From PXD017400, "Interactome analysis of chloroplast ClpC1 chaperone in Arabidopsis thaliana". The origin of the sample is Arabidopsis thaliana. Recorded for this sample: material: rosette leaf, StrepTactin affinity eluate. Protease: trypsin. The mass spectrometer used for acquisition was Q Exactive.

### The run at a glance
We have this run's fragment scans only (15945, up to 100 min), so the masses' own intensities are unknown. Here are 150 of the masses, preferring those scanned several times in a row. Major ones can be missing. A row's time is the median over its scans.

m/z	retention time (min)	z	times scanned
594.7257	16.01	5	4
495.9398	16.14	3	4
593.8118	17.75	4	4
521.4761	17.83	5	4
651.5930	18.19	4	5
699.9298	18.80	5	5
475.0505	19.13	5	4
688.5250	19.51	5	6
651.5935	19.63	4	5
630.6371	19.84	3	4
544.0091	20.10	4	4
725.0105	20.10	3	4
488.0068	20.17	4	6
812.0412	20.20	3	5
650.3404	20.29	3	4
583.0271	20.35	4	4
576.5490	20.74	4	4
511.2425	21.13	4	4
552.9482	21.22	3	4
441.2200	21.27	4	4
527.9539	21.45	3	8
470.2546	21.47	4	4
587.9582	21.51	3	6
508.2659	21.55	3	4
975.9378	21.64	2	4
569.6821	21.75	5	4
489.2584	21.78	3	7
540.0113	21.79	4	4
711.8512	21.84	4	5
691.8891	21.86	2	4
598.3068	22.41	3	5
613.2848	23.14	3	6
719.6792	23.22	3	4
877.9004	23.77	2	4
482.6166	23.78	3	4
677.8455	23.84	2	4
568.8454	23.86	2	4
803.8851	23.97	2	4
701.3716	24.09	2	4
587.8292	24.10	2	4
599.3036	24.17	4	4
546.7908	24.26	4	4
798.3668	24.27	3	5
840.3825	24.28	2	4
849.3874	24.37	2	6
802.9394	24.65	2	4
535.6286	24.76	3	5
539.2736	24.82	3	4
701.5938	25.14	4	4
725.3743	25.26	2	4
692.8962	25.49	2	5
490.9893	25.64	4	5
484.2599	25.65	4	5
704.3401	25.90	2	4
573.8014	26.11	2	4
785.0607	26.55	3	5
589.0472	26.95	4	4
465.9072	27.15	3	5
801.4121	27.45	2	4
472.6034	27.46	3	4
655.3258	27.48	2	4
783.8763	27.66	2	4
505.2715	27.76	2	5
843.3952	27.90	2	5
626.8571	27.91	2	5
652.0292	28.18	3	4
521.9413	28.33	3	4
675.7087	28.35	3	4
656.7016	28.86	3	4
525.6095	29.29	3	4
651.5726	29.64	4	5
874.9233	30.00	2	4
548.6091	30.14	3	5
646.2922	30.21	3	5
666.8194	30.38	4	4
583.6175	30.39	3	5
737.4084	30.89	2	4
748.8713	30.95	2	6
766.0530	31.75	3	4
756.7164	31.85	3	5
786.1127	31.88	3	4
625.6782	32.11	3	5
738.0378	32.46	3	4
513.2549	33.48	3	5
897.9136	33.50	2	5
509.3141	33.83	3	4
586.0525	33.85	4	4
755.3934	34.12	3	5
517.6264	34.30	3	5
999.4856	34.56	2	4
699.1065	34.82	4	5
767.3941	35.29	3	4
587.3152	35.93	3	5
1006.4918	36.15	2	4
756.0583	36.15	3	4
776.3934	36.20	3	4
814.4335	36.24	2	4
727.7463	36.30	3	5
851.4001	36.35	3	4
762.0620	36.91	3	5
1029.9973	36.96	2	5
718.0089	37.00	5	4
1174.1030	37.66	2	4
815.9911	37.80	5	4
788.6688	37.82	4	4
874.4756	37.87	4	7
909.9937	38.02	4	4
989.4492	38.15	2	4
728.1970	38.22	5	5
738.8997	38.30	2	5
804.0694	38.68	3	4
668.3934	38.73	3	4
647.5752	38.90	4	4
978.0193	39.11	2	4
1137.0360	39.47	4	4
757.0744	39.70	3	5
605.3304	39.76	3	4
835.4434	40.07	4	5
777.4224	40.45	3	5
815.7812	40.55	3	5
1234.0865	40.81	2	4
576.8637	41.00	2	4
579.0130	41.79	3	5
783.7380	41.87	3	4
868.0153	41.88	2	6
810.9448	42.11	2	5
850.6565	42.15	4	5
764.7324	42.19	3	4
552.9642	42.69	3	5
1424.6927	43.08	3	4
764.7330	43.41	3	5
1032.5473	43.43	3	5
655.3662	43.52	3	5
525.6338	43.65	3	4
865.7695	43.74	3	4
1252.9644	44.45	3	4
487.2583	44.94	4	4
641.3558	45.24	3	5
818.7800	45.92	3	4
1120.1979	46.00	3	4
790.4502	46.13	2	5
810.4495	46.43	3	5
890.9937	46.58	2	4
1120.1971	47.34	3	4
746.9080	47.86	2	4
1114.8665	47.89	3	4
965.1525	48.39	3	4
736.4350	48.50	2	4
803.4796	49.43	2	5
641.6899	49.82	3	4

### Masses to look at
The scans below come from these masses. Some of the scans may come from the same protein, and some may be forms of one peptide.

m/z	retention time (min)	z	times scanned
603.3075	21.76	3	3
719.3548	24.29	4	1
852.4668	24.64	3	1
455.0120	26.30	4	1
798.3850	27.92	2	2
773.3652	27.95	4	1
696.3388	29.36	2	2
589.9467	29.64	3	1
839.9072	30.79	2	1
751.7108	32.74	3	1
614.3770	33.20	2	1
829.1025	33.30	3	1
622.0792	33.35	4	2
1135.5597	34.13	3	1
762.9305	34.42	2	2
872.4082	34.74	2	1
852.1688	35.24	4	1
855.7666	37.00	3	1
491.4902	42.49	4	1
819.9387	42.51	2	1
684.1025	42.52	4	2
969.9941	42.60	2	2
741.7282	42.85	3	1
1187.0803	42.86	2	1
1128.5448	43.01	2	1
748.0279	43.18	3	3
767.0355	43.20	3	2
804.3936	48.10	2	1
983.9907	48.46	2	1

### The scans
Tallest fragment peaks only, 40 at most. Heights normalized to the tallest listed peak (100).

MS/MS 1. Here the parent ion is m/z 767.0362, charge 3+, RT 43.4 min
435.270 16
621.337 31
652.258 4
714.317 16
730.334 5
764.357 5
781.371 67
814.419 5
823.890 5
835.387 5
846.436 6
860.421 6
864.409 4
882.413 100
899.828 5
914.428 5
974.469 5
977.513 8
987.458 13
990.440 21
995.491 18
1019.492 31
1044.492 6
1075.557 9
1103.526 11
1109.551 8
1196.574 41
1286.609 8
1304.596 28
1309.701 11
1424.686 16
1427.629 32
Ions assigned: 435.270 is y3 +FLR; 621.337 is y5 +AD; 781.371 is y6 +C[Carbamidomethyl]; 882.413 is y7 +T; 995.491 is y8 +L; 1109.551 is y9 +N; 1196.574 is y10 +S; 1424.686 is y12 +DI; 860.421 is y14^2 +TH[Carbamidomethyl]; 974.469 is y16^2 +EV; 990.440 is b8; 1103.526 is b9 +I; 1304.596 is b11 +SN; 864.409 is y7-18
Sequences that fit:
- GFFEVTH[Carbamidomethyl]DISNLTC[Carbamidomethyl]ADFLR	45%
- GFFE[Carbamidomethyl]VTHDISNLTC[Carbamidomethyl]ADFLR	10%
- [Carbamidomethyl]-GFFEVTHDISNLTC[Carbamidomethyl]ADFLR	10%
Protein: Catalase-3 (CAT3, Q42547) (or a close relative), if the peptide is right

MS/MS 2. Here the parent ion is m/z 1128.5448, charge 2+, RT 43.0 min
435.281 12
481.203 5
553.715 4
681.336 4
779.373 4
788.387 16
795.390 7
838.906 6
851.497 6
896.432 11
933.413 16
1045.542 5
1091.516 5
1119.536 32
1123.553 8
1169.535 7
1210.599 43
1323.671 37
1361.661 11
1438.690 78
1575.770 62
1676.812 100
Ions assigned: none
Sequences that fit: no confident match

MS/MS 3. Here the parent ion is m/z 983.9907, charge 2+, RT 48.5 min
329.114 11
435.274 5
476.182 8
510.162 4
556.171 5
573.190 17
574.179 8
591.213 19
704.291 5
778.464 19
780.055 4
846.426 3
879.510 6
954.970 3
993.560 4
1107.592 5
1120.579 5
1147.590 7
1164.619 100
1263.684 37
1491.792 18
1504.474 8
Ions assigned: 435.274 is y3 +FIR; 778.464 is y6 +PVF; 879.510 is y7 +T; 993.560 is y8 +N; 1107.592 is y9 +N; 1164.619 is y10 +G; 1263.684 is y11 +V; 1491.792 is y13 +DL; 329.114 is b3 +[Formyl]-EGN; 476.182 is b4 +F; 591.213 is b5 +D; 704.291 is b6 +L; 1147.590 is y10-17; 573.190 is b5-18; 574.179 is b5-17
Sequences that fit:
- [Formyl]-EGNFDLVGNNTPVFFIR	80%
Protein: Catalase-3 (CAT3, Q42547), if the peptide is right

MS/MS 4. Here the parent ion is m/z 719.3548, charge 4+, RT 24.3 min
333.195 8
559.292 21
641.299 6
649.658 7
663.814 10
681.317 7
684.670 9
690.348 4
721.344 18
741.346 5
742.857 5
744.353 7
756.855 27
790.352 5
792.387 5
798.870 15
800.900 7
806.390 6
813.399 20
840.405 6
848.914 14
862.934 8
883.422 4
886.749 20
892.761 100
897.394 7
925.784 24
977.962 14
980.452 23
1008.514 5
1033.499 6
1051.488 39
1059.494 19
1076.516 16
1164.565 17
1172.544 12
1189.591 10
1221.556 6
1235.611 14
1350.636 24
Ions assigned: 333.195 is y2 +WK; 559.292 is y4 +PE; 980.452 is y8; 1051.488 is y9 +A; 1164.565 is y10 +I; 1235.611 is y11 +A; 1350.636 is y12 +D; 744.353 is y13^2 +H; 800.900 is y14^2 +L; 892.761 is y25^3; 925.784 is y26^3 +V; 792.387 is y14-17^2
Sequences that fit:
- VVGGANHSHATKDLHDAIASGNYPEWK	90%
Protein: Catalase-3 (CAT3, Q42547)

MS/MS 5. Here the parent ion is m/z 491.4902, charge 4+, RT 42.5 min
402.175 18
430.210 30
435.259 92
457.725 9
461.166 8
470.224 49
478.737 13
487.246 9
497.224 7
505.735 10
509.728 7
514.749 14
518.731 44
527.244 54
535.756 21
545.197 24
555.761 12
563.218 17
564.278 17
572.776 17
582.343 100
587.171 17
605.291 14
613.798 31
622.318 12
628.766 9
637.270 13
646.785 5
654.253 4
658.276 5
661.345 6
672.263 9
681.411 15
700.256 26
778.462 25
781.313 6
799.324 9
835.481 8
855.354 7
Ions assigned: 582.343 is y4; 681.411 is y5 +V; 778.462 is y6 +P; 587.171 is b5; 700.256 is b6 +L; 799.324 is b7 +V; 781.313 is b7-18; 672.263 is a6
Sequences that fit:
- EGNFDLVGNNTPVFFIR with an aluminium ion in place of three protons (+23.958 Da); the site is not settled	40%
Protein: Catalase-3 (CAT3, Q42547), if the peptide is right

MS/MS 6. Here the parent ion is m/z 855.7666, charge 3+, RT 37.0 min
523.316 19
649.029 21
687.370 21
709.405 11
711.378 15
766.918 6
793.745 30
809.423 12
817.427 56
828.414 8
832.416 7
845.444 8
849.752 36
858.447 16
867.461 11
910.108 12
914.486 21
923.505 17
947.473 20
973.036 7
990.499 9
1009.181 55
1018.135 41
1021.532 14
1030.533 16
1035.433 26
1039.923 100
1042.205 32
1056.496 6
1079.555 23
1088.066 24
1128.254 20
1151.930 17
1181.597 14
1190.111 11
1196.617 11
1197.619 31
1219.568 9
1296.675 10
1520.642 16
Ions assigned: 523.316 is y8^2; 709.405 is y11^2 +RTD; 766.918 is y12^2 +D; 923.505 is y15^2 +IAE; 973.036 is y16^2 +V; 1030.533 is y17^2 +D; 1088.066 is y18^2 +D; 1190.111 is y20^2 +GF; 793.745 is y20^3; 1520.642 is b14; 858.447 is y14-17^2; 914.486 is y15-18^2; 1021.532 is y17-18^2; 1079.555 is y18-17^2; 1181.597 is y20-17^2; 849.752 is p-18^3
Sequences that fit:
- DAGFDDVIAEDRTDQFVQVLRR	90%
Protein: Phosphoethanolamine N-methyltransferase 2 (NMT2, Q944H0)

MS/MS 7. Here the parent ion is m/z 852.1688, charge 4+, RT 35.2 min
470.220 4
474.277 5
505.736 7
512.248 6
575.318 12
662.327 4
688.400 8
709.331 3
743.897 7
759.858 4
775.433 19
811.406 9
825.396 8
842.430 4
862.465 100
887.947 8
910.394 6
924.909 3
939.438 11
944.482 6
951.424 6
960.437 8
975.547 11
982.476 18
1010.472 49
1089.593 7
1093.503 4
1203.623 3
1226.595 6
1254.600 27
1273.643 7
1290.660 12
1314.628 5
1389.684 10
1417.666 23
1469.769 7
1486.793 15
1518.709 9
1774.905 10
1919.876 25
Ions assigned: 575.318 is y5; 688.400 is y6 +L; 775.433 is y7 +S; 862.465 is y8 +S; 975.547 is y9 +I; 1089.593 is y10 +N; 1203.623 is y11 +N; 1290.660 is y12 +S; 1486.793 is y14 +PV; 743.897 is y14^2; 944.482 is y19^2; 811.406 is y31^4; 662.327 is b6; 825.396 is b7 +Y; 939.438 is b8 +N; 470.220 is b8^2; 1010.472 is b9 +A; 505.736 is b9^2; 1254.600 is b11 +PF; 1417.666 is b12 +Y; 709.331 is b12^2; 1518.709 is b13 +T; 759.858 is b13^2; 924.909 is b17^2; 1919.876 is b18 +A; 960.437 is b18^2; 1273.643 is y12-17; 1469.769 is y14-17; 951.424 is b18-18^2; 1093.503 is b21-17^2; 982.476 is a9; 1226.595 is a11; 512.248 is internal-PVSNN
Sequences that fit:
- YRPSSAYNAPFYTTN[Deamidated]GGAPVSNNISSLTIGER	90%
Protein: Catalase-3 (CAT3, Q42547)

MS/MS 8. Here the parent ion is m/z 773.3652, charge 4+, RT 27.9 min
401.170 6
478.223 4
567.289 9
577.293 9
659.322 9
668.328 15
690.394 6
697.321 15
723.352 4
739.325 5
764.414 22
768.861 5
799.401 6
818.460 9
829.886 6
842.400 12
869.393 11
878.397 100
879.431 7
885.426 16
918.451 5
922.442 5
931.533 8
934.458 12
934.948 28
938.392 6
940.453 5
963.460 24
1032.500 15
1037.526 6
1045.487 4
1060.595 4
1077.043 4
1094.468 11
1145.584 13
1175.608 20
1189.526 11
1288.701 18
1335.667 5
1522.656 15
Ions assigned: 739.325 is y7; 829.886 is y15^2; 878.397 is y16^2 +P; 934.948 is y17^2 +L; 1077.043 is y20^2 +GVK; 799.401 is y22^3 +KD; 842.400 is y23^3 +E; 885.426 is y24^3 +E; 934.458 is y25^3 +F; 963.460 is y26^3 +S; 938.392 is b8; 1094.468 is b10 +GV; 1335.667 is b12 +KL; 668.328 is b12^2; 478.223 is y4-18; 869.393 is y16-18^2; 659.322 is b12-18^2; 768.861 is p-18^4
Sequences that fit:
- SDSFEEKDGVKLPSYRGDNINGDAFDSK	90%
Protein: Phospho-2-dehydro-3-deoxyheptonate aldolase (At1g22410, Q9SK84)

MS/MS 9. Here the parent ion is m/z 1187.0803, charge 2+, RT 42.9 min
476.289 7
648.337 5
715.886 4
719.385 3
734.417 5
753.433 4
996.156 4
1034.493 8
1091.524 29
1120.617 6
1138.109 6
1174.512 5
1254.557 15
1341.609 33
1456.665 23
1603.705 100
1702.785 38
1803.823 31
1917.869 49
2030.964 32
Ions assigned: 476.289 is y4; 648.337 is y6 +GD; 1034.493 is y9 +PW[Dioxidation]A; 1091.524 is y10 +G; 1254.557 is y11 +Y; 1341.609 is y12 +S; 1603.705 is y14 +FD; 1702.785 is y15 +V; 1803.823 is y16 +T; 1917.869 is y17 +N; 2030.964 is y18 +L
Sequences that fit:
- GTAILNTVFDSYGPW[Dioxidation]AGDISTR	85%
Protein: Putative elongation factor TypA-like SVR3, chloroplastic (SVR3, F4K410)

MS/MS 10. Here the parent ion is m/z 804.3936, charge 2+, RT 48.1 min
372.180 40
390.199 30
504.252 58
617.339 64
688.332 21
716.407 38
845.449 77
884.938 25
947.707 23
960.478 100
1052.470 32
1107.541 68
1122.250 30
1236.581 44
Ions assigned: 504.252 is y4; 617.339 is y5 +L; 716.407 is y6 +V; 845.449 is y7 +E; 960.478 is y8 +D; 1107.541 is y9 +F; 1236.581 is y10 +E
Sequences that fit:
- [Gln->pyro-Glu]-QLFEFDEVLNSQR	99%
Protein: Protein translocase subunit SECA1, chloroplastic (SECA1, Q9SYI0)

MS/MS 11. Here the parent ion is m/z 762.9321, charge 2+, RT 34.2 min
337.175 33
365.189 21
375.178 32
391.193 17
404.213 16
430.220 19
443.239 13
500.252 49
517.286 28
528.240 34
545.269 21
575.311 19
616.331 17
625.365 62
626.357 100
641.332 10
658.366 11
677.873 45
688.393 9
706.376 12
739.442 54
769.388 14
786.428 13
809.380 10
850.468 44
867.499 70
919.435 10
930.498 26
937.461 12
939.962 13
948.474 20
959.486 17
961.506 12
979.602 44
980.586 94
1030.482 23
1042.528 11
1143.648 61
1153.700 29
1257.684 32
Ions assigned: 626.357 is y6; 739.442 is y7 +L; 867.499 is y8 +Q; 980.586 is y9 +L; 1143.648 is y10 +Y; 1257.684 is y11 +N; 677.873 is y12^2 +P; 706.376 is y13^2 +G; 545.269 is b5; 658.366 is b6 +L; 786.428 is b7 +Q; 850.468 is y8-17; 365.189 is b4-17; 528.240 is b5-17; 641.332 is b6-17; 769.388 is b7-17
Sequences that fit:
- LGPNYLQLPVN[Deamidated]APK	80%
Protein: Catalase-3 (CAT3, Q42547) (or a close relative), if the peptide is right

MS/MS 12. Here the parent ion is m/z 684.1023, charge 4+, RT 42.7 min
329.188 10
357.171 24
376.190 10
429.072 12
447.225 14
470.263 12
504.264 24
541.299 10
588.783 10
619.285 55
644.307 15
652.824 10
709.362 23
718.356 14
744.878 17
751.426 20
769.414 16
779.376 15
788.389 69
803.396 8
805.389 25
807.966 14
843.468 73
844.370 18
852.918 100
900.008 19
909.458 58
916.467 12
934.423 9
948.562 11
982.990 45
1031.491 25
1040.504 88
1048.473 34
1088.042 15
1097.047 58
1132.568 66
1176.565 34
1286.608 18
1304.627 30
Ions assigned: 504.264 is y4; 619.285 is y5 +N[Deamidated]; 718.356 is y6 +V; 805.389 is y7 +S; 934.423 is y8 +E; 1048.473 is y9 +N; 1176.565 is y10 +K; 588.783 is y10^2; 1304.627 is y11 +Q; 652.824 is y11^2; 709.362 is y12^2 +I; 744.878 is y13^2 +A; 788.389 is y14^2 +S; 852.918 is y15^2 +E; 909.458 is y16^2 +I; 982.990 is y17^2 +F; 1040.504 is y18^2 +D; 1097.047 is y19^2 +L; 1132.568 is y20^2 +A; 357.171 is b4; 470.263 is b5 +I; 541.299 is b6 +A; 769.414 is b8 +LD; 916.467 is b9 +F; 843.468 is b16^2; 1286.608 is y11-18; 644.307 is y11-17^2; 779.376 is y14-18^2; 1031.491 is y18-18^2; 1088.042 is y19-18^2; 376.190 is internal-LDF; 447.225 is internal-ALDF
Sequences that fit:
- AGEVIALDFIESAIQKNESVN[Deamidated]GHYK	98%
Protein: Phosphoethanolamine N-methyltransferase 2 (NMT2, Q944H0)

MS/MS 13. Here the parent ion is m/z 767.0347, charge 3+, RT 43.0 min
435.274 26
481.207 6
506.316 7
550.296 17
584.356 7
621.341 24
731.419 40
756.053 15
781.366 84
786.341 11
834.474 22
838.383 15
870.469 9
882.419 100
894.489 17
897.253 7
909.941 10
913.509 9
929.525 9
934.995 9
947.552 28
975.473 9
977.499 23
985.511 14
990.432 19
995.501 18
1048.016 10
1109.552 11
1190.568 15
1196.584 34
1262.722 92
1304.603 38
Ions assigned: 435.274 is y3 +FLR; 550.296 is y4 +D; 621.341 is y5 +A; 781.366 is y6 +C[Carbamidomethyl]; 882.419 is y7 +T; 995.501 is y8 +L; 1109.552 is y9 +N; 1196.584 is y10 +S; 909.941 is y15^2; 1048.016 is y17^2 +FE; 481.207 is b4; 990.432 is b8; 1190.568 is b10 +IS; 1304.603 is b11 +N; 977.499 is y8-18
Sequences that fit:
- GFFEVTH[Carbamidomethyl]DISNLTC[Carbamidomethyl]ADFLR	35%
- GFFEVTHD[Carbamidomethyl]ISNLTC[Carbamidomethyl]ADFLR	35%
Protein: Catalase-3 (CAT3, Q42547) (or a close relative), if the peptide is right

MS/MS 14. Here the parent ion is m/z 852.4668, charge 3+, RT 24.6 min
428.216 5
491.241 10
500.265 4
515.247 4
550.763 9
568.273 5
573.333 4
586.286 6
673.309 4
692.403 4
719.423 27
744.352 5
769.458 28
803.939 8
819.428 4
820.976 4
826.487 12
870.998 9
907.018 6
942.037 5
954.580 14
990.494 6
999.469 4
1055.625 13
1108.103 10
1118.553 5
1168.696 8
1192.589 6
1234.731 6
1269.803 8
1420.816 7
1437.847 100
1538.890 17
Ions assigned: 573.333 is y6; 769.458 is y8 +PV; 954.580 is y9 +K[Carbamidomethyl]; 1055.625 is y10 +T; 1168.696 is y11 +L; 1437.847 is y14 +PAT; 719.423 is y14^2; 1538.890 is y15 +T; 870.998 is y17^2 +TT; 942.037 is y19^2 +AA; 1108.103 is y23^2; 428.216 is b5; 515.247 is b6 +S; 586.286 is b7 +A; 673.309 is b8 +S; 744.352 is b9 +A; 1420.816 is y14-17; 568.273 is b7-18; 999.469 is b12-18
Sequences that fit:
- TPAASSASAATTTPATLTK[Carbamidomethyl]PVGVNVGK	70%
Protein: Phospho-2-dehydro-3-deoxyheptonate aldolase (At1g22410, Q9SK84), if the peptide is right

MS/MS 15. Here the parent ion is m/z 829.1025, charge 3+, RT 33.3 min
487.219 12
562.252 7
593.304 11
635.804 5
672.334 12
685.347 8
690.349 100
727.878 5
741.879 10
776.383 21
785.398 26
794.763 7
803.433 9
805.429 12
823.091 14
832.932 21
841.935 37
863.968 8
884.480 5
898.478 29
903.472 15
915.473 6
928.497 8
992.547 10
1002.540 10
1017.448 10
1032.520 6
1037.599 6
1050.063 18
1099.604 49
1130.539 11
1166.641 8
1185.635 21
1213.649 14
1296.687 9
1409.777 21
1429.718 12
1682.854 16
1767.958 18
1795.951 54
Ions assigned: 690.349 is y6; 803.433 is y7 +I; 863.968 is y15^2; 928.497 is y16^2 +E; 992.547 is y17^2 +K; 1050.063 is y18^2 +D; 635.804 is b11^2; 741.879 is b13^2 +VL; 785.398 is b14^2 +S; 1682.854 is b15 +L; 841.935 is b15^2; 1795.951 is b16 +I; 898.478 is b16^2; 672.334 is y6-18; 1099.604 is y10-17; 776.383 is b14-18^2; 832.932 is b15-18^2; 1767.958 is a16; 823.091 is p-18^3; 487.219 is internal-PPYE
Sequences that fit:
- ASDLDKEERPEVLSLIPPYEGK	75%
- ASDLDKEERPEVLSLLPPYEGK	10%
Protein: Phosphoethanolamine N-methyltransferase 2 (NMT2, Q944H0) (or a close relative)

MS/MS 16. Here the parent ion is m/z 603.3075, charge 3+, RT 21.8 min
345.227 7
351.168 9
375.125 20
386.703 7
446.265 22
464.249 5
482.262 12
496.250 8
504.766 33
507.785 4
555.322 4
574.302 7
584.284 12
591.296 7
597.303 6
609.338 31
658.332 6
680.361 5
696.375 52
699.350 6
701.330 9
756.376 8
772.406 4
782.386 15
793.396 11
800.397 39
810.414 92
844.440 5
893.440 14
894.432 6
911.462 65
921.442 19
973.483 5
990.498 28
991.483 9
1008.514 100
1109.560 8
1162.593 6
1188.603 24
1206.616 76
Ions assigned: 345.227 is y3 +GIR; 446.265 is y4 +T; 609.338 is y5 +Y; 696.375 is y6 +S; 810.414 is y7 +N; 911.462 is y8 +T; 1008.514 is y9 +P; 504.766 is y9^2; 1109.560 is y10 +T; 1206.616 is y11 +P; 699.350 is b6; 800.397 is b7 +T; 793.396 is y7-17; 893.440 is y8-18; 894.432 is y8-17; 990.498 is y9-18; 991.483 is y9-17; 496.250 is y9-17^2; 1188.603 is y11-18; 584.284 is b5-18; 782.386 is b7-18; 591.296 is b11-18^2; 772.406 is a7; 597.303 is p-18^3
Sequences that fit:
- C[Carbamidomethyl]AEK[Methyl]VPTPTNSYTGIR	50%
- C[Carbamidomethyl]AE[Methyl]KVPTPTNSYTGIR	40%
Protein: Catalase-3 (CAT3, Q42547)

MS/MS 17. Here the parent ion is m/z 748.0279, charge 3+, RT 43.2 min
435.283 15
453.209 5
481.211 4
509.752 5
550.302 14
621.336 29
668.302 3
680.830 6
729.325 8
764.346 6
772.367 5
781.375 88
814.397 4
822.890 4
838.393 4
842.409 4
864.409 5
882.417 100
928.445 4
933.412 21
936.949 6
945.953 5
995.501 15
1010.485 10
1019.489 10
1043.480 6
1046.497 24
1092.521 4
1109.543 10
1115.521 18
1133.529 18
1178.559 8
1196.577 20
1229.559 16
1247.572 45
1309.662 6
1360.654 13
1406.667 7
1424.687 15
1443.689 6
Ions assigned: 550.302 is y4; 621.336 is y5 +A; 781.375 is y6 +C[Carbamidomethyl]; 882.417 is y7 +T; 995.501 is y8 +L; 1109.543 is y9 +N; 1196.577 is y10 +S; 1309.662 is y11 +I; 1424.687 is y12 +D; 945.953 is y16^2; 1019.489 is y17^2 +F; 481.211 is b4; 933.412 is b8; 1046.497 is b9 +I; 1133.529 is b10 +S; 1247.572 is b11 +N; 1360.654 is b12 +L; 680.830 is b12^2; 764.346 is y6-17; 864.409 is y7-18; 1092.521 is y9-17; 1178.559 is y10-18; 1406.667 is y12-18; 772.367 is y13-18^2; 822.890 is y14-18^2; 936.949 is y16-18^2; 1010.485 is y17-18^2; 1115.521 is b10-18; 1229.559 is b11-18; 1443.689 is b13-18; 453.209 is internal-VTHD
Sequences that fit:
- GFFEVTHDISNLTC[Carbamidomethyl]ADFLR	99%
Protein: Catalase-3 (CAT3, Q42547) (or a close relative)

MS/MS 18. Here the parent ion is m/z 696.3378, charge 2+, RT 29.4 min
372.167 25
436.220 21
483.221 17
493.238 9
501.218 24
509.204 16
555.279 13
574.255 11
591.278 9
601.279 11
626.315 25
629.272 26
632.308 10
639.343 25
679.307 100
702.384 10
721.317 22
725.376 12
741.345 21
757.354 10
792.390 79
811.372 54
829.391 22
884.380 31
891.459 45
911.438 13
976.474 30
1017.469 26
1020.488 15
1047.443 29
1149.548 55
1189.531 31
Ions assigned: 509.204 is y4; 679.307 is y6 +GL; 792.390 is y7 +I; 891.459 is y8 +V; 1149.548 is y10 +EE; 501.218 is b4
Sequences that fit:
- EIEEVIGLDC[Carbamidomethyl]SK	90%
Protein: Translation factor GUF1 homolog, chloroplastic (At5g08650, Q9FNM5)

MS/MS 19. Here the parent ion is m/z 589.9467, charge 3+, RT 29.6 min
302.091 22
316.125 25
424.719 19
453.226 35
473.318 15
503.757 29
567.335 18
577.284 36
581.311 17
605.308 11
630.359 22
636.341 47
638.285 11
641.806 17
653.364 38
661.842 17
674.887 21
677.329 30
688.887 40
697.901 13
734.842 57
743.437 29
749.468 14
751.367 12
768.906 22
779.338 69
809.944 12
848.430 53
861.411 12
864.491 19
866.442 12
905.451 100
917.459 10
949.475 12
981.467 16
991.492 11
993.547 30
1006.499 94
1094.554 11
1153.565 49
Ions assigned: 636.341 is y5; 751.367 is y6 +D; 848.430 is y7 +P; 424.719 is y7^2; 905.451 is y8 +G; 453.226 is y8^2; 1006.499 is y9 +T; 503.757 is y9^2; 1153.565 is y10 +F; 577.284 is y10^2; 641.806 is y11^2 +E; 677.329 is y12^2 +A; 734.842 is y13^2 +D
Sequences that fit:
- DAIDAEFTGPDGEKFR	99%
Protein: GTPase Der (AXX17_At3g12040, A0A178VLJ5)

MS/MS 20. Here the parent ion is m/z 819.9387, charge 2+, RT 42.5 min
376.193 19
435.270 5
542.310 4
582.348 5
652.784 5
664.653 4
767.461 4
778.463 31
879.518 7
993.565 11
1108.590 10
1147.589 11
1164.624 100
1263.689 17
Ions assigned: 435.270 is y3 +FIR; 582.348 is y4 +F; 778.463 is y6 +PV; 879.518 is y7 +T; 993.565 is y8 +N; 1164.624 is y10 +GN; 1263.689 is y11 +V; 376.193 is b3 +FDL; 1147.589 is y10-17
Sequences that fit:
- FDLVGNNTPVFFIR	99%
Protein: Catalase-3 (CAT3, Q42547)

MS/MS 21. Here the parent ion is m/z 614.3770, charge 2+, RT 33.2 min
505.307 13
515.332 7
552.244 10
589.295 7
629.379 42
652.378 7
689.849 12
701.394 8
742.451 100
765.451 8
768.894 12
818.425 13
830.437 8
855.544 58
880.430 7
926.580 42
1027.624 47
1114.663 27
Ions assigned: 515.332 is y4; 629.379 is y5 +N; 855.544 is y7 +IL; 926.580 is y8 +A; 1027.624 is y9 +T; 1114.663 is y10 +S; 505.307 is y9-18^2
Sequences that fit:
- LSTAILNQVIR	99%
Protein: GTPase Der (AXX17_At3g12040, A0A178VLJ5)

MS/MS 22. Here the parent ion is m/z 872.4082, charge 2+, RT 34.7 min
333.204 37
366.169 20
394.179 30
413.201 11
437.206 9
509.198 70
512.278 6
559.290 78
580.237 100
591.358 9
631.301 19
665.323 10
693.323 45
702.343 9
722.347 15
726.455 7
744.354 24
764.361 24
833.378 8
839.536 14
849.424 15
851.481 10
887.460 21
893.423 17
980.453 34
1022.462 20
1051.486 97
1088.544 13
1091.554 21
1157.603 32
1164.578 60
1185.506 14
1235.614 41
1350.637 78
Relative to scan 4, the neutral mass is about 1130.59 Da lighter. Shared peaks include that scan's y4, y8, y9, y10, y11, y12 and y13^2.
Ions assigned: 559.290 is y4; 722.347 is y5 +Y; 893.423 is y7 +GN; 980.453 is y8 +S; 1051.486 is y9 +A; 1164.578 is y10 +I; 1235.614 is y11 +A; 1350.637 is y12 +D; 744.354 is y13^2 +H; 394.179 is b3 +[Formyl]-DLH; 509.198 is b4 +D; 580.237 is b5 +A; 693.323 is b6 +I; 764.361 is b7 +A; 1022.462 is b10 +SGN; 1185.506 is b11 +Y; 833.378 is b8-18; 665.323 is a6
Sequences that fit:
- [Formyl]-DLHDAIASGNYPEWK	85%
Protein: Catalase-3 (CAT3, Q42547)

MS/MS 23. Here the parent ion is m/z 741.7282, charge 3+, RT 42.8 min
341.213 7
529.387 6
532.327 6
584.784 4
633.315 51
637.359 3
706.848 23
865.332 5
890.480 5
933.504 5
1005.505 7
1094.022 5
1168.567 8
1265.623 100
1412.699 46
Ions assigned: 529.387 is y4; 890.480 is y7 +DMD; 1005.505 is y8 +D; 1168.567 is y9 +Y; 584.784 is y9^2; 1265.623 is y10 +P; 633.315 is y10^2; 1412.699 is y11 +F; 706.848 is y11^2
Sequences that fit:
- AASLQNLIFPYDDMDKLIR	90%
Protein: Ribonuclease III domain-containing protein RNC1, chloroplastic (RNC1, Q9SZV0)

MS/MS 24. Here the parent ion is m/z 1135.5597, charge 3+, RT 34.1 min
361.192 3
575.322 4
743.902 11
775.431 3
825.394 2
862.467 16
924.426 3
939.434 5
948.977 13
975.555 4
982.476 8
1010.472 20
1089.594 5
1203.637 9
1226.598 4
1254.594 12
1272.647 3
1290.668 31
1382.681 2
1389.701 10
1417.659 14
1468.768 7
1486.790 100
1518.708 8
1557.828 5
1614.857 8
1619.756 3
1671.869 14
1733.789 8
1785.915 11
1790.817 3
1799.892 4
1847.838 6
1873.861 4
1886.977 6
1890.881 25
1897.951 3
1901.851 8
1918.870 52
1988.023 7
Compared with scan 7, this peptide measures about 0.99 Da lighter. Recurring here: scan 7's y7, y8, y9, y10, y11, y12, y14 and y14^2. Shifted by that mass, divided by the ion's charge: scan 7's b17^2 to 924.426, b18 to 1918.870.
Ions assigned: 575.322 is y5; 775.431 is y7 +SL; 862.467 is y8 +S; 975.555 is y9 +I; 1089.594 is y10 +N; 1203.637 is y11 +N; 1290.668 is y12 +S; 1486.790 is y14 +PV; 743.902 is y14^2; 1557.828 is y15 +A; 1614.857 is y16 +G; 1671.869 is y17 +G; 1785.915 is y18 +N; 1886.977 is y19 +T; 1988.023 is y20 +T; 825.394 is b7; 939.434 is b8 +N; 1010.472 is b9 +A; 1254.594 is b11 +PF; 1417.659 is b12 +Y; 1518.708 is b13 +T; 1619.756 is b14 +T; 1733.789 is b15 +N; 1790.817 is b16 +G; 1847.838 is b17 +G; 924.426 is b17^2; 1918.870 is b18 +A; 1272.647 is y12-18; 1468.768 is y14-18; 1901.851 is b18-17; 982.476 is a9; 1226.598 is a11; 1890.881 is a18
Sequences that fit:
- YRPSSAYNAPFYTTNGGAPVSNNISSLTIGER	99%
Protein: Catalase-3 (CAT3, Q42547)

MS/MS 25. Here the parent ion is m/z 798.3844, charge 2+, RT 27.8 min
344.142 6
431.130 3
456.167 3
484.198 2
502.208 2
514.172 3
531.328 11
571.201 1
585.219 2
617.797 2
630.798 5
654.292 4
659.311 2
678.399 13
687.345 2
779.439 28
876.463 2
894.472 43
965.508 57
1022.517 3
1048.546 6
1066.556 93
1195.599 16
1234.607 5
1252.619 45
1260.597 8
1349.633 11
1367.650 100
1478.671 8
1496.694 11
Ions assigned: 531.328 is y5; 678.399 is y6 +F; 779.439 is y7 +T; 894.472 is y8 +D; 965.508 is y9 +A; 1066.556 is y10 +T; 1195.599 is y11 +E; 1252.619 is y12 +G; 1367.650 is y13 +D; 1496.694 is y14 +E; 344.142 is b3 +VED; 876.463 is y8-18; 1048.546 is y10-18; 1234.607 is y12-18; 1349.633 is y13-18; 1478.671 is y14-18
Sequences that fit:
- VEDGETADTFIVSGR	99%
Protein: Putative elongation factor TypA-like SVR3, chloroplastic (SVR3, F4K410)

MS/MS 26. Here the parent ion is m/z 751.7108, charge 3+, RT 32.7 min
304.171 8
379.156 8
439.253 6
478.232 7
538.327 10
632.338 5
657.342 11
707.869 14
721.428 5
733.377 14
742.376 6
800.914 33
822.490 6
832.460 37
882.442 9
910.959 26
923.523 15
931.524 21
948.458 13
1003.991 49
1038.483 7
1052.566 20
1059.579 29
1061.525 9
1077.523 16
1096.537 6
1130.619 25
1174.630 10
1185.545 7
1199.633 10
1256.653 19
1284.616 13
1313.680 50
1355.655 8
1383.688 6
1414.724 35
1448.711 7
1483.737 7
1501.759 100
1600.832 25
Ions assigned: 721.428 is y6; 923.523 is y8 +TT; 1052.566 is y9 +E; 1199.633 is y10 +F; 1256.653 is y11 +G; 1313.680 is y12 +G; 657.342 is y12^2; 1414.724 is y13 +T; 707.869 is y13^2; 1501.759 is y14 +S; 1600.832 is y15 +V; 800.914 is y15^2; 882.442 is y16^2 +Y; 910.959 is y17^2 +G; 1003.991 is y19^2 +GE; 1077.523 is y20^2 +F; 1483.737 is y14-18; 742.376 is y14-18^2
Sequences that fit:
- VFGEGYVSTGGFETTKEFVAK	99%
Protein: Phosphoethanolamine N-methyltransferase 2 (NMT2, Q944H0)

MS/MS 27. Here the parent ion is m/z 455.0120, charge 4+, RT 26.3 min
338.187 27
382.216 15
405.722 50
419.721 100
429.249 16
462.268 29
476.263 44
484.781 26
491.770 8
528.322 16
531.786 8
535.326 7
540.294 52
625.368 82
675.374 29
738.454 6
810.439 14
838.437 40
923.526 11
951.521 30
Ions assigned: 429.249 is y4; 528.322 is y5 +V; 625.368 is y6 +P; 738.454 is y7 +L; 675.374 is b6; 338.187 is b6^2; 838.437 is b7 +Y; 419.721 is b7^2; 951.521 is b8 +L; 476.263 is b8^2; 540.294 is b9^2 +Q; 531.786 is b9-17^2; 810.439 is a7; 923.526 is a8
Sequences that fit:
- HRLGPNYLQLPVNAPK	90%
Protein: Catalase-3 (CAT3, Q42547) (or a close relative)

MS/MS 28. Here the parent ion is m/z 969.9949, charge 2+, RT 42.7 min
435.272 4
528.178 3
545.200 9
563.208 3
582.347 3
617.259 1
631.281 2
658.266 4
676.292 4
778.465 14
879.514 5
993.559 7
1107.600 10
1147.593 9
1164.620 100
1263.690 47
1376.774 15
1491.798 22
Against scan 20, the neutral mass is about 300.11 Da heavier. The peaks in common include scan 20's y3, y4, y6, y7, y8, y10 and y11. Shifted by that mass: scan 20's b3 to 676.292 (b6 here).
Ions assigned: 435.272 is y3 +FIR; 582.347 is y4 +F; 778.465 is y6 +PV; 879.514 is y7 +T; 993.559 is y8 +N; 1107.600 is y9 +N; 1164.620 is y10 +G; 1263.690 is y11 +V; 1376.774 is y12 +L; 1491.798 is y13 +D; 563.208 is b5; 676.292 is b6 +L; 1147.593 is y10-17; 545.200 is b5-18
Sequences that fit:
- EGNFDLVGNNTPVFFIR	99%
Protein: Catalase-3 (CAT3, Q42547)

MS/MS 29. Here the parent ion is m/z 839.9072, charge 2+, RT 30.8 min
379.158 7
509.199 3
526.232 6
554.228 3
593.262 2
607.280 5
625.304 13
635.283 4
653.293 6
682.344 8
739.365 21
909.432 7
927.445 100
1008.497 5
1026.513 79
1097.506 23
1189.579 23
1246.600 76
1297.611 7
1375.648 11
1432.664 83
Relative to scan 26, the neutral mass is about 574.31 Da lighter. Moved by the same mass: scan 26's y11 to 682.344 (y6 here), y12 to 739.365 (y7 here), y14 to 927.445 (y9 here), y15 to 1026.513 (y10 here).
Ions assigned: 682.344 is y6; 739.365 is y7 +G; 927.445 is y9 +ST; 1026.513 is y10 +V; 1189.579 is y11 +Y; 1246.600 is y12 +G; 1375.648 is y13 +E; 1432.664 is y14 +G; 653.293 is b6; 909.432 is y9-18; 1008.497 is y10-18; 635.283 is b6-18; 625.304 is a6
Sequences that fit:
- VFGEGYVSTGGFETTK	99%
Protein: Phosphoethanolamine N-methyltransferase 2 (NMT2, Q944H0)

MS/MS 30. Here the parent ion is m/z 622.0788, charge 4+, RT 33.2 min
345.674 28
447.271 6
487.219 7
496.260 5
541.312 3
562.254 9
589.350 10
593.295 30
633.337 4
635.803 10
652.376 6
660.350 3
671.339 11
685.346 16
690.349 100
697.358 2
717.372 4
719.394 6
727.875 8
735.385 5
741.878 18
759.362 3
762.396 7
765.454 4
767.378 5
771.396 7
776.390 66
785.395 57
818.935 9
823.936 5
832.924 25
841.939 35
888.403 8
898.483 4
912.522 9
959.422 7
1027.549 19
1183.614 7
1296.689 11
Ions assigned: 593.295 is y5; 690.349 is y6 +P; 345.674 is y6^2; 759.362 is b7; 888.403 is b8 +E; 635.803 is b11^2 +RPE; 685.346 is b12^2 +V; 741.878 is b13^2 +L; 785.395 is b14^2 +S; 841.939 is b15^2 +L; 898.483 is b16^2 +I; 776.390 is b14-18^2; 832.924 is b15-18^2; 487.219 is internal-PPYE
Sequences that fit:
- ASDLDKEERPEVLSLIPPYEGK	75%
- ASDLDKEERPEVLSLLPPYEGK	10%
Protein: Phosphoethanolamine N-methyltransferase 2 (NMT2, Q944H0) (or a close relative)

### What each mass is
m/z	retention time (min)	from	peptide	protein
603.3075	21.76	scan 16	C[Carbamidomethyl]AEK[Methyl]VPTPTNSYTGIR (site uncertain)	CAT3
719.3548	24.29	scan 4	VVGGANHSHATKDLHDAIASGNYPEWK	CAT3
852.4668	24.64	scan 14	TPAASSASAATTTPATLTK[Carbamidomethyl]PVGVNVGK (uncertain)	Phospho-2-dehydro-3-deoxyheptonate aldolase (Q9SK84), if the peptide is right
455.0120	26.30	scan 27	HRLGPNYLQLPVNAPK	CAT3 (or a close relative)
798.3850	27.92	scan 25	VEDGETADTFIVSGR	SVR3
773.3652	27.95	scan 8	SDSFEEKDGVKLPSYRGDNINGDAFDSK	Phospho-2-dehydro-3-deoxyheptonate aldolase (Q9SK84)
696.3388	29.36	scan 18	EIEEVIGLDC[Carbamidomethyl]SK	At5g08650
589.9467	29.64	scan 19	DAIDAEFTGPDGEKFR	GTPase Der (A0A178VLJ5)
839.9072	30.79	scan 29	VFGEGYVSTGGFETTK	NMT2
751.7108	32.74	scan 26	VFGEGYVSTGGFETTKEFVAK	NMT2
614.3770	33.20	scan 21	LSTAILNQVIR	GTPase Der (A0A178VLJ5)
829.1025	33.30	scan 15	ASDLDKEERPEVLSLIPPYEGK (I or L uncertain)	NMT2 (or a close relative)
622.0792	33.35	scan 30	ASDLDKEERPEVLSLIPPYEGK (I or L uncertain)	NMT2 (or a close relative)
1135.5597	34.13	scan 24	YRPSSAYNAPFYTTNGGAPVSNNISSLTIGER	CAT3
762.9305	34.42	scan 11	LGPNYLQLPVN[Deamidated]APK (uncertain)	CAT3 (or a close relative), if the peptide is right
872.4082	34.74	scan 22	[Formyl]-DLHDAIASGNYPEWK	CAT3
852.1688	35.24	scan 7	YRPSSAYNAPFYTTN[Deamidated]GGAPVSNNISSLTIGER	CAT3
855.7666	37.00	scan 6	DAGFDDVIAEDRTDQFVQVLRR	NMT2
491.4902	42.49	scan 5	EGNFDLVGNNTPVFFIR plus an aluminium ion in place of three protons (+23.958 Da), site not determined (only a guess)	CAT3, if the peptide is right
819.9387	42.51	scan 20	FDLVGNNTPVFFIR	CAT3
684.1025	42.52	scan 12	AGEVIALDFIESAIQKNESVN[Deamidated]GHYK	NMT2
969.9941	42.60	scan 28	EGNFDLVGNNTPVFFIR	CAT3
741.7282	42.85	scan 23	AASLQNLIFPYDDMDKLIR	RNC1
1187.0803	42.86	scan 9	GTAILNTVFDSYGPW[Dioxidation]AGDISTR	SVR3
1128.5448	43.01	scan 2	unassigned	-
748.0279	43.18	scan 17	GFFEVTHDISNLTC[Carbamidomethyl]ADFLR	CAT3 (or a close relative)
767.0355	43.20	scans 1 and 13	GFFEVTH[Carbamidomethyl]DISNLTC[Carbamidomethyl]ADFLR (only a guess)	CAT3 (or a close relative), if the peptide is right
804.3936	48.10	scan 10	[Gln->pyro-Glu]-QLFEFDEVLNSQR	SECA1
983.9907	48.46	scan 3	[Formyl]-EGNFDLVGNNTPVFFIR (uncertain)	CAT3, if the peptide is right

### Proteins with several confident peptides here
- Scans 4, 7, 16, 17, 20, 22, 24, 27 and 28: 8 peptides of Catalase-3 (CAT3, Q42547). These scans cover residues 6-37, 73-91, 130-146, 242-268, 354-369 and 402-417 of its 492 residues. 2 of the peptides could also come from a close relative. Scans 1, 3, 5, 11 and 13 may belong here too.
- Scans 6, 12, 15, 26, 29 and 30: 5 peptides of Phosphoethanolamine N-methyltransferase 2 (NMT2, Q944H0). These scans cover residues 34-55, 75-99, 257-277 and 420-441 of its 491 residues. 1 of the peptides could also come from a close relative.
- Scans 9 and 25: 2 peptides of Putative elongation factor TypA-like SVR3, chloroplastic (SVR3, F4K410). These scans cover residues 424-438 and 539-560 of its 675 residues.
- Scans 19 and 21: 2 peptides of GTPase Der (AXX17_At3g12040, A0A178VLJ5). These scans cover residues 417-432 and 564-574 of its 675 residues.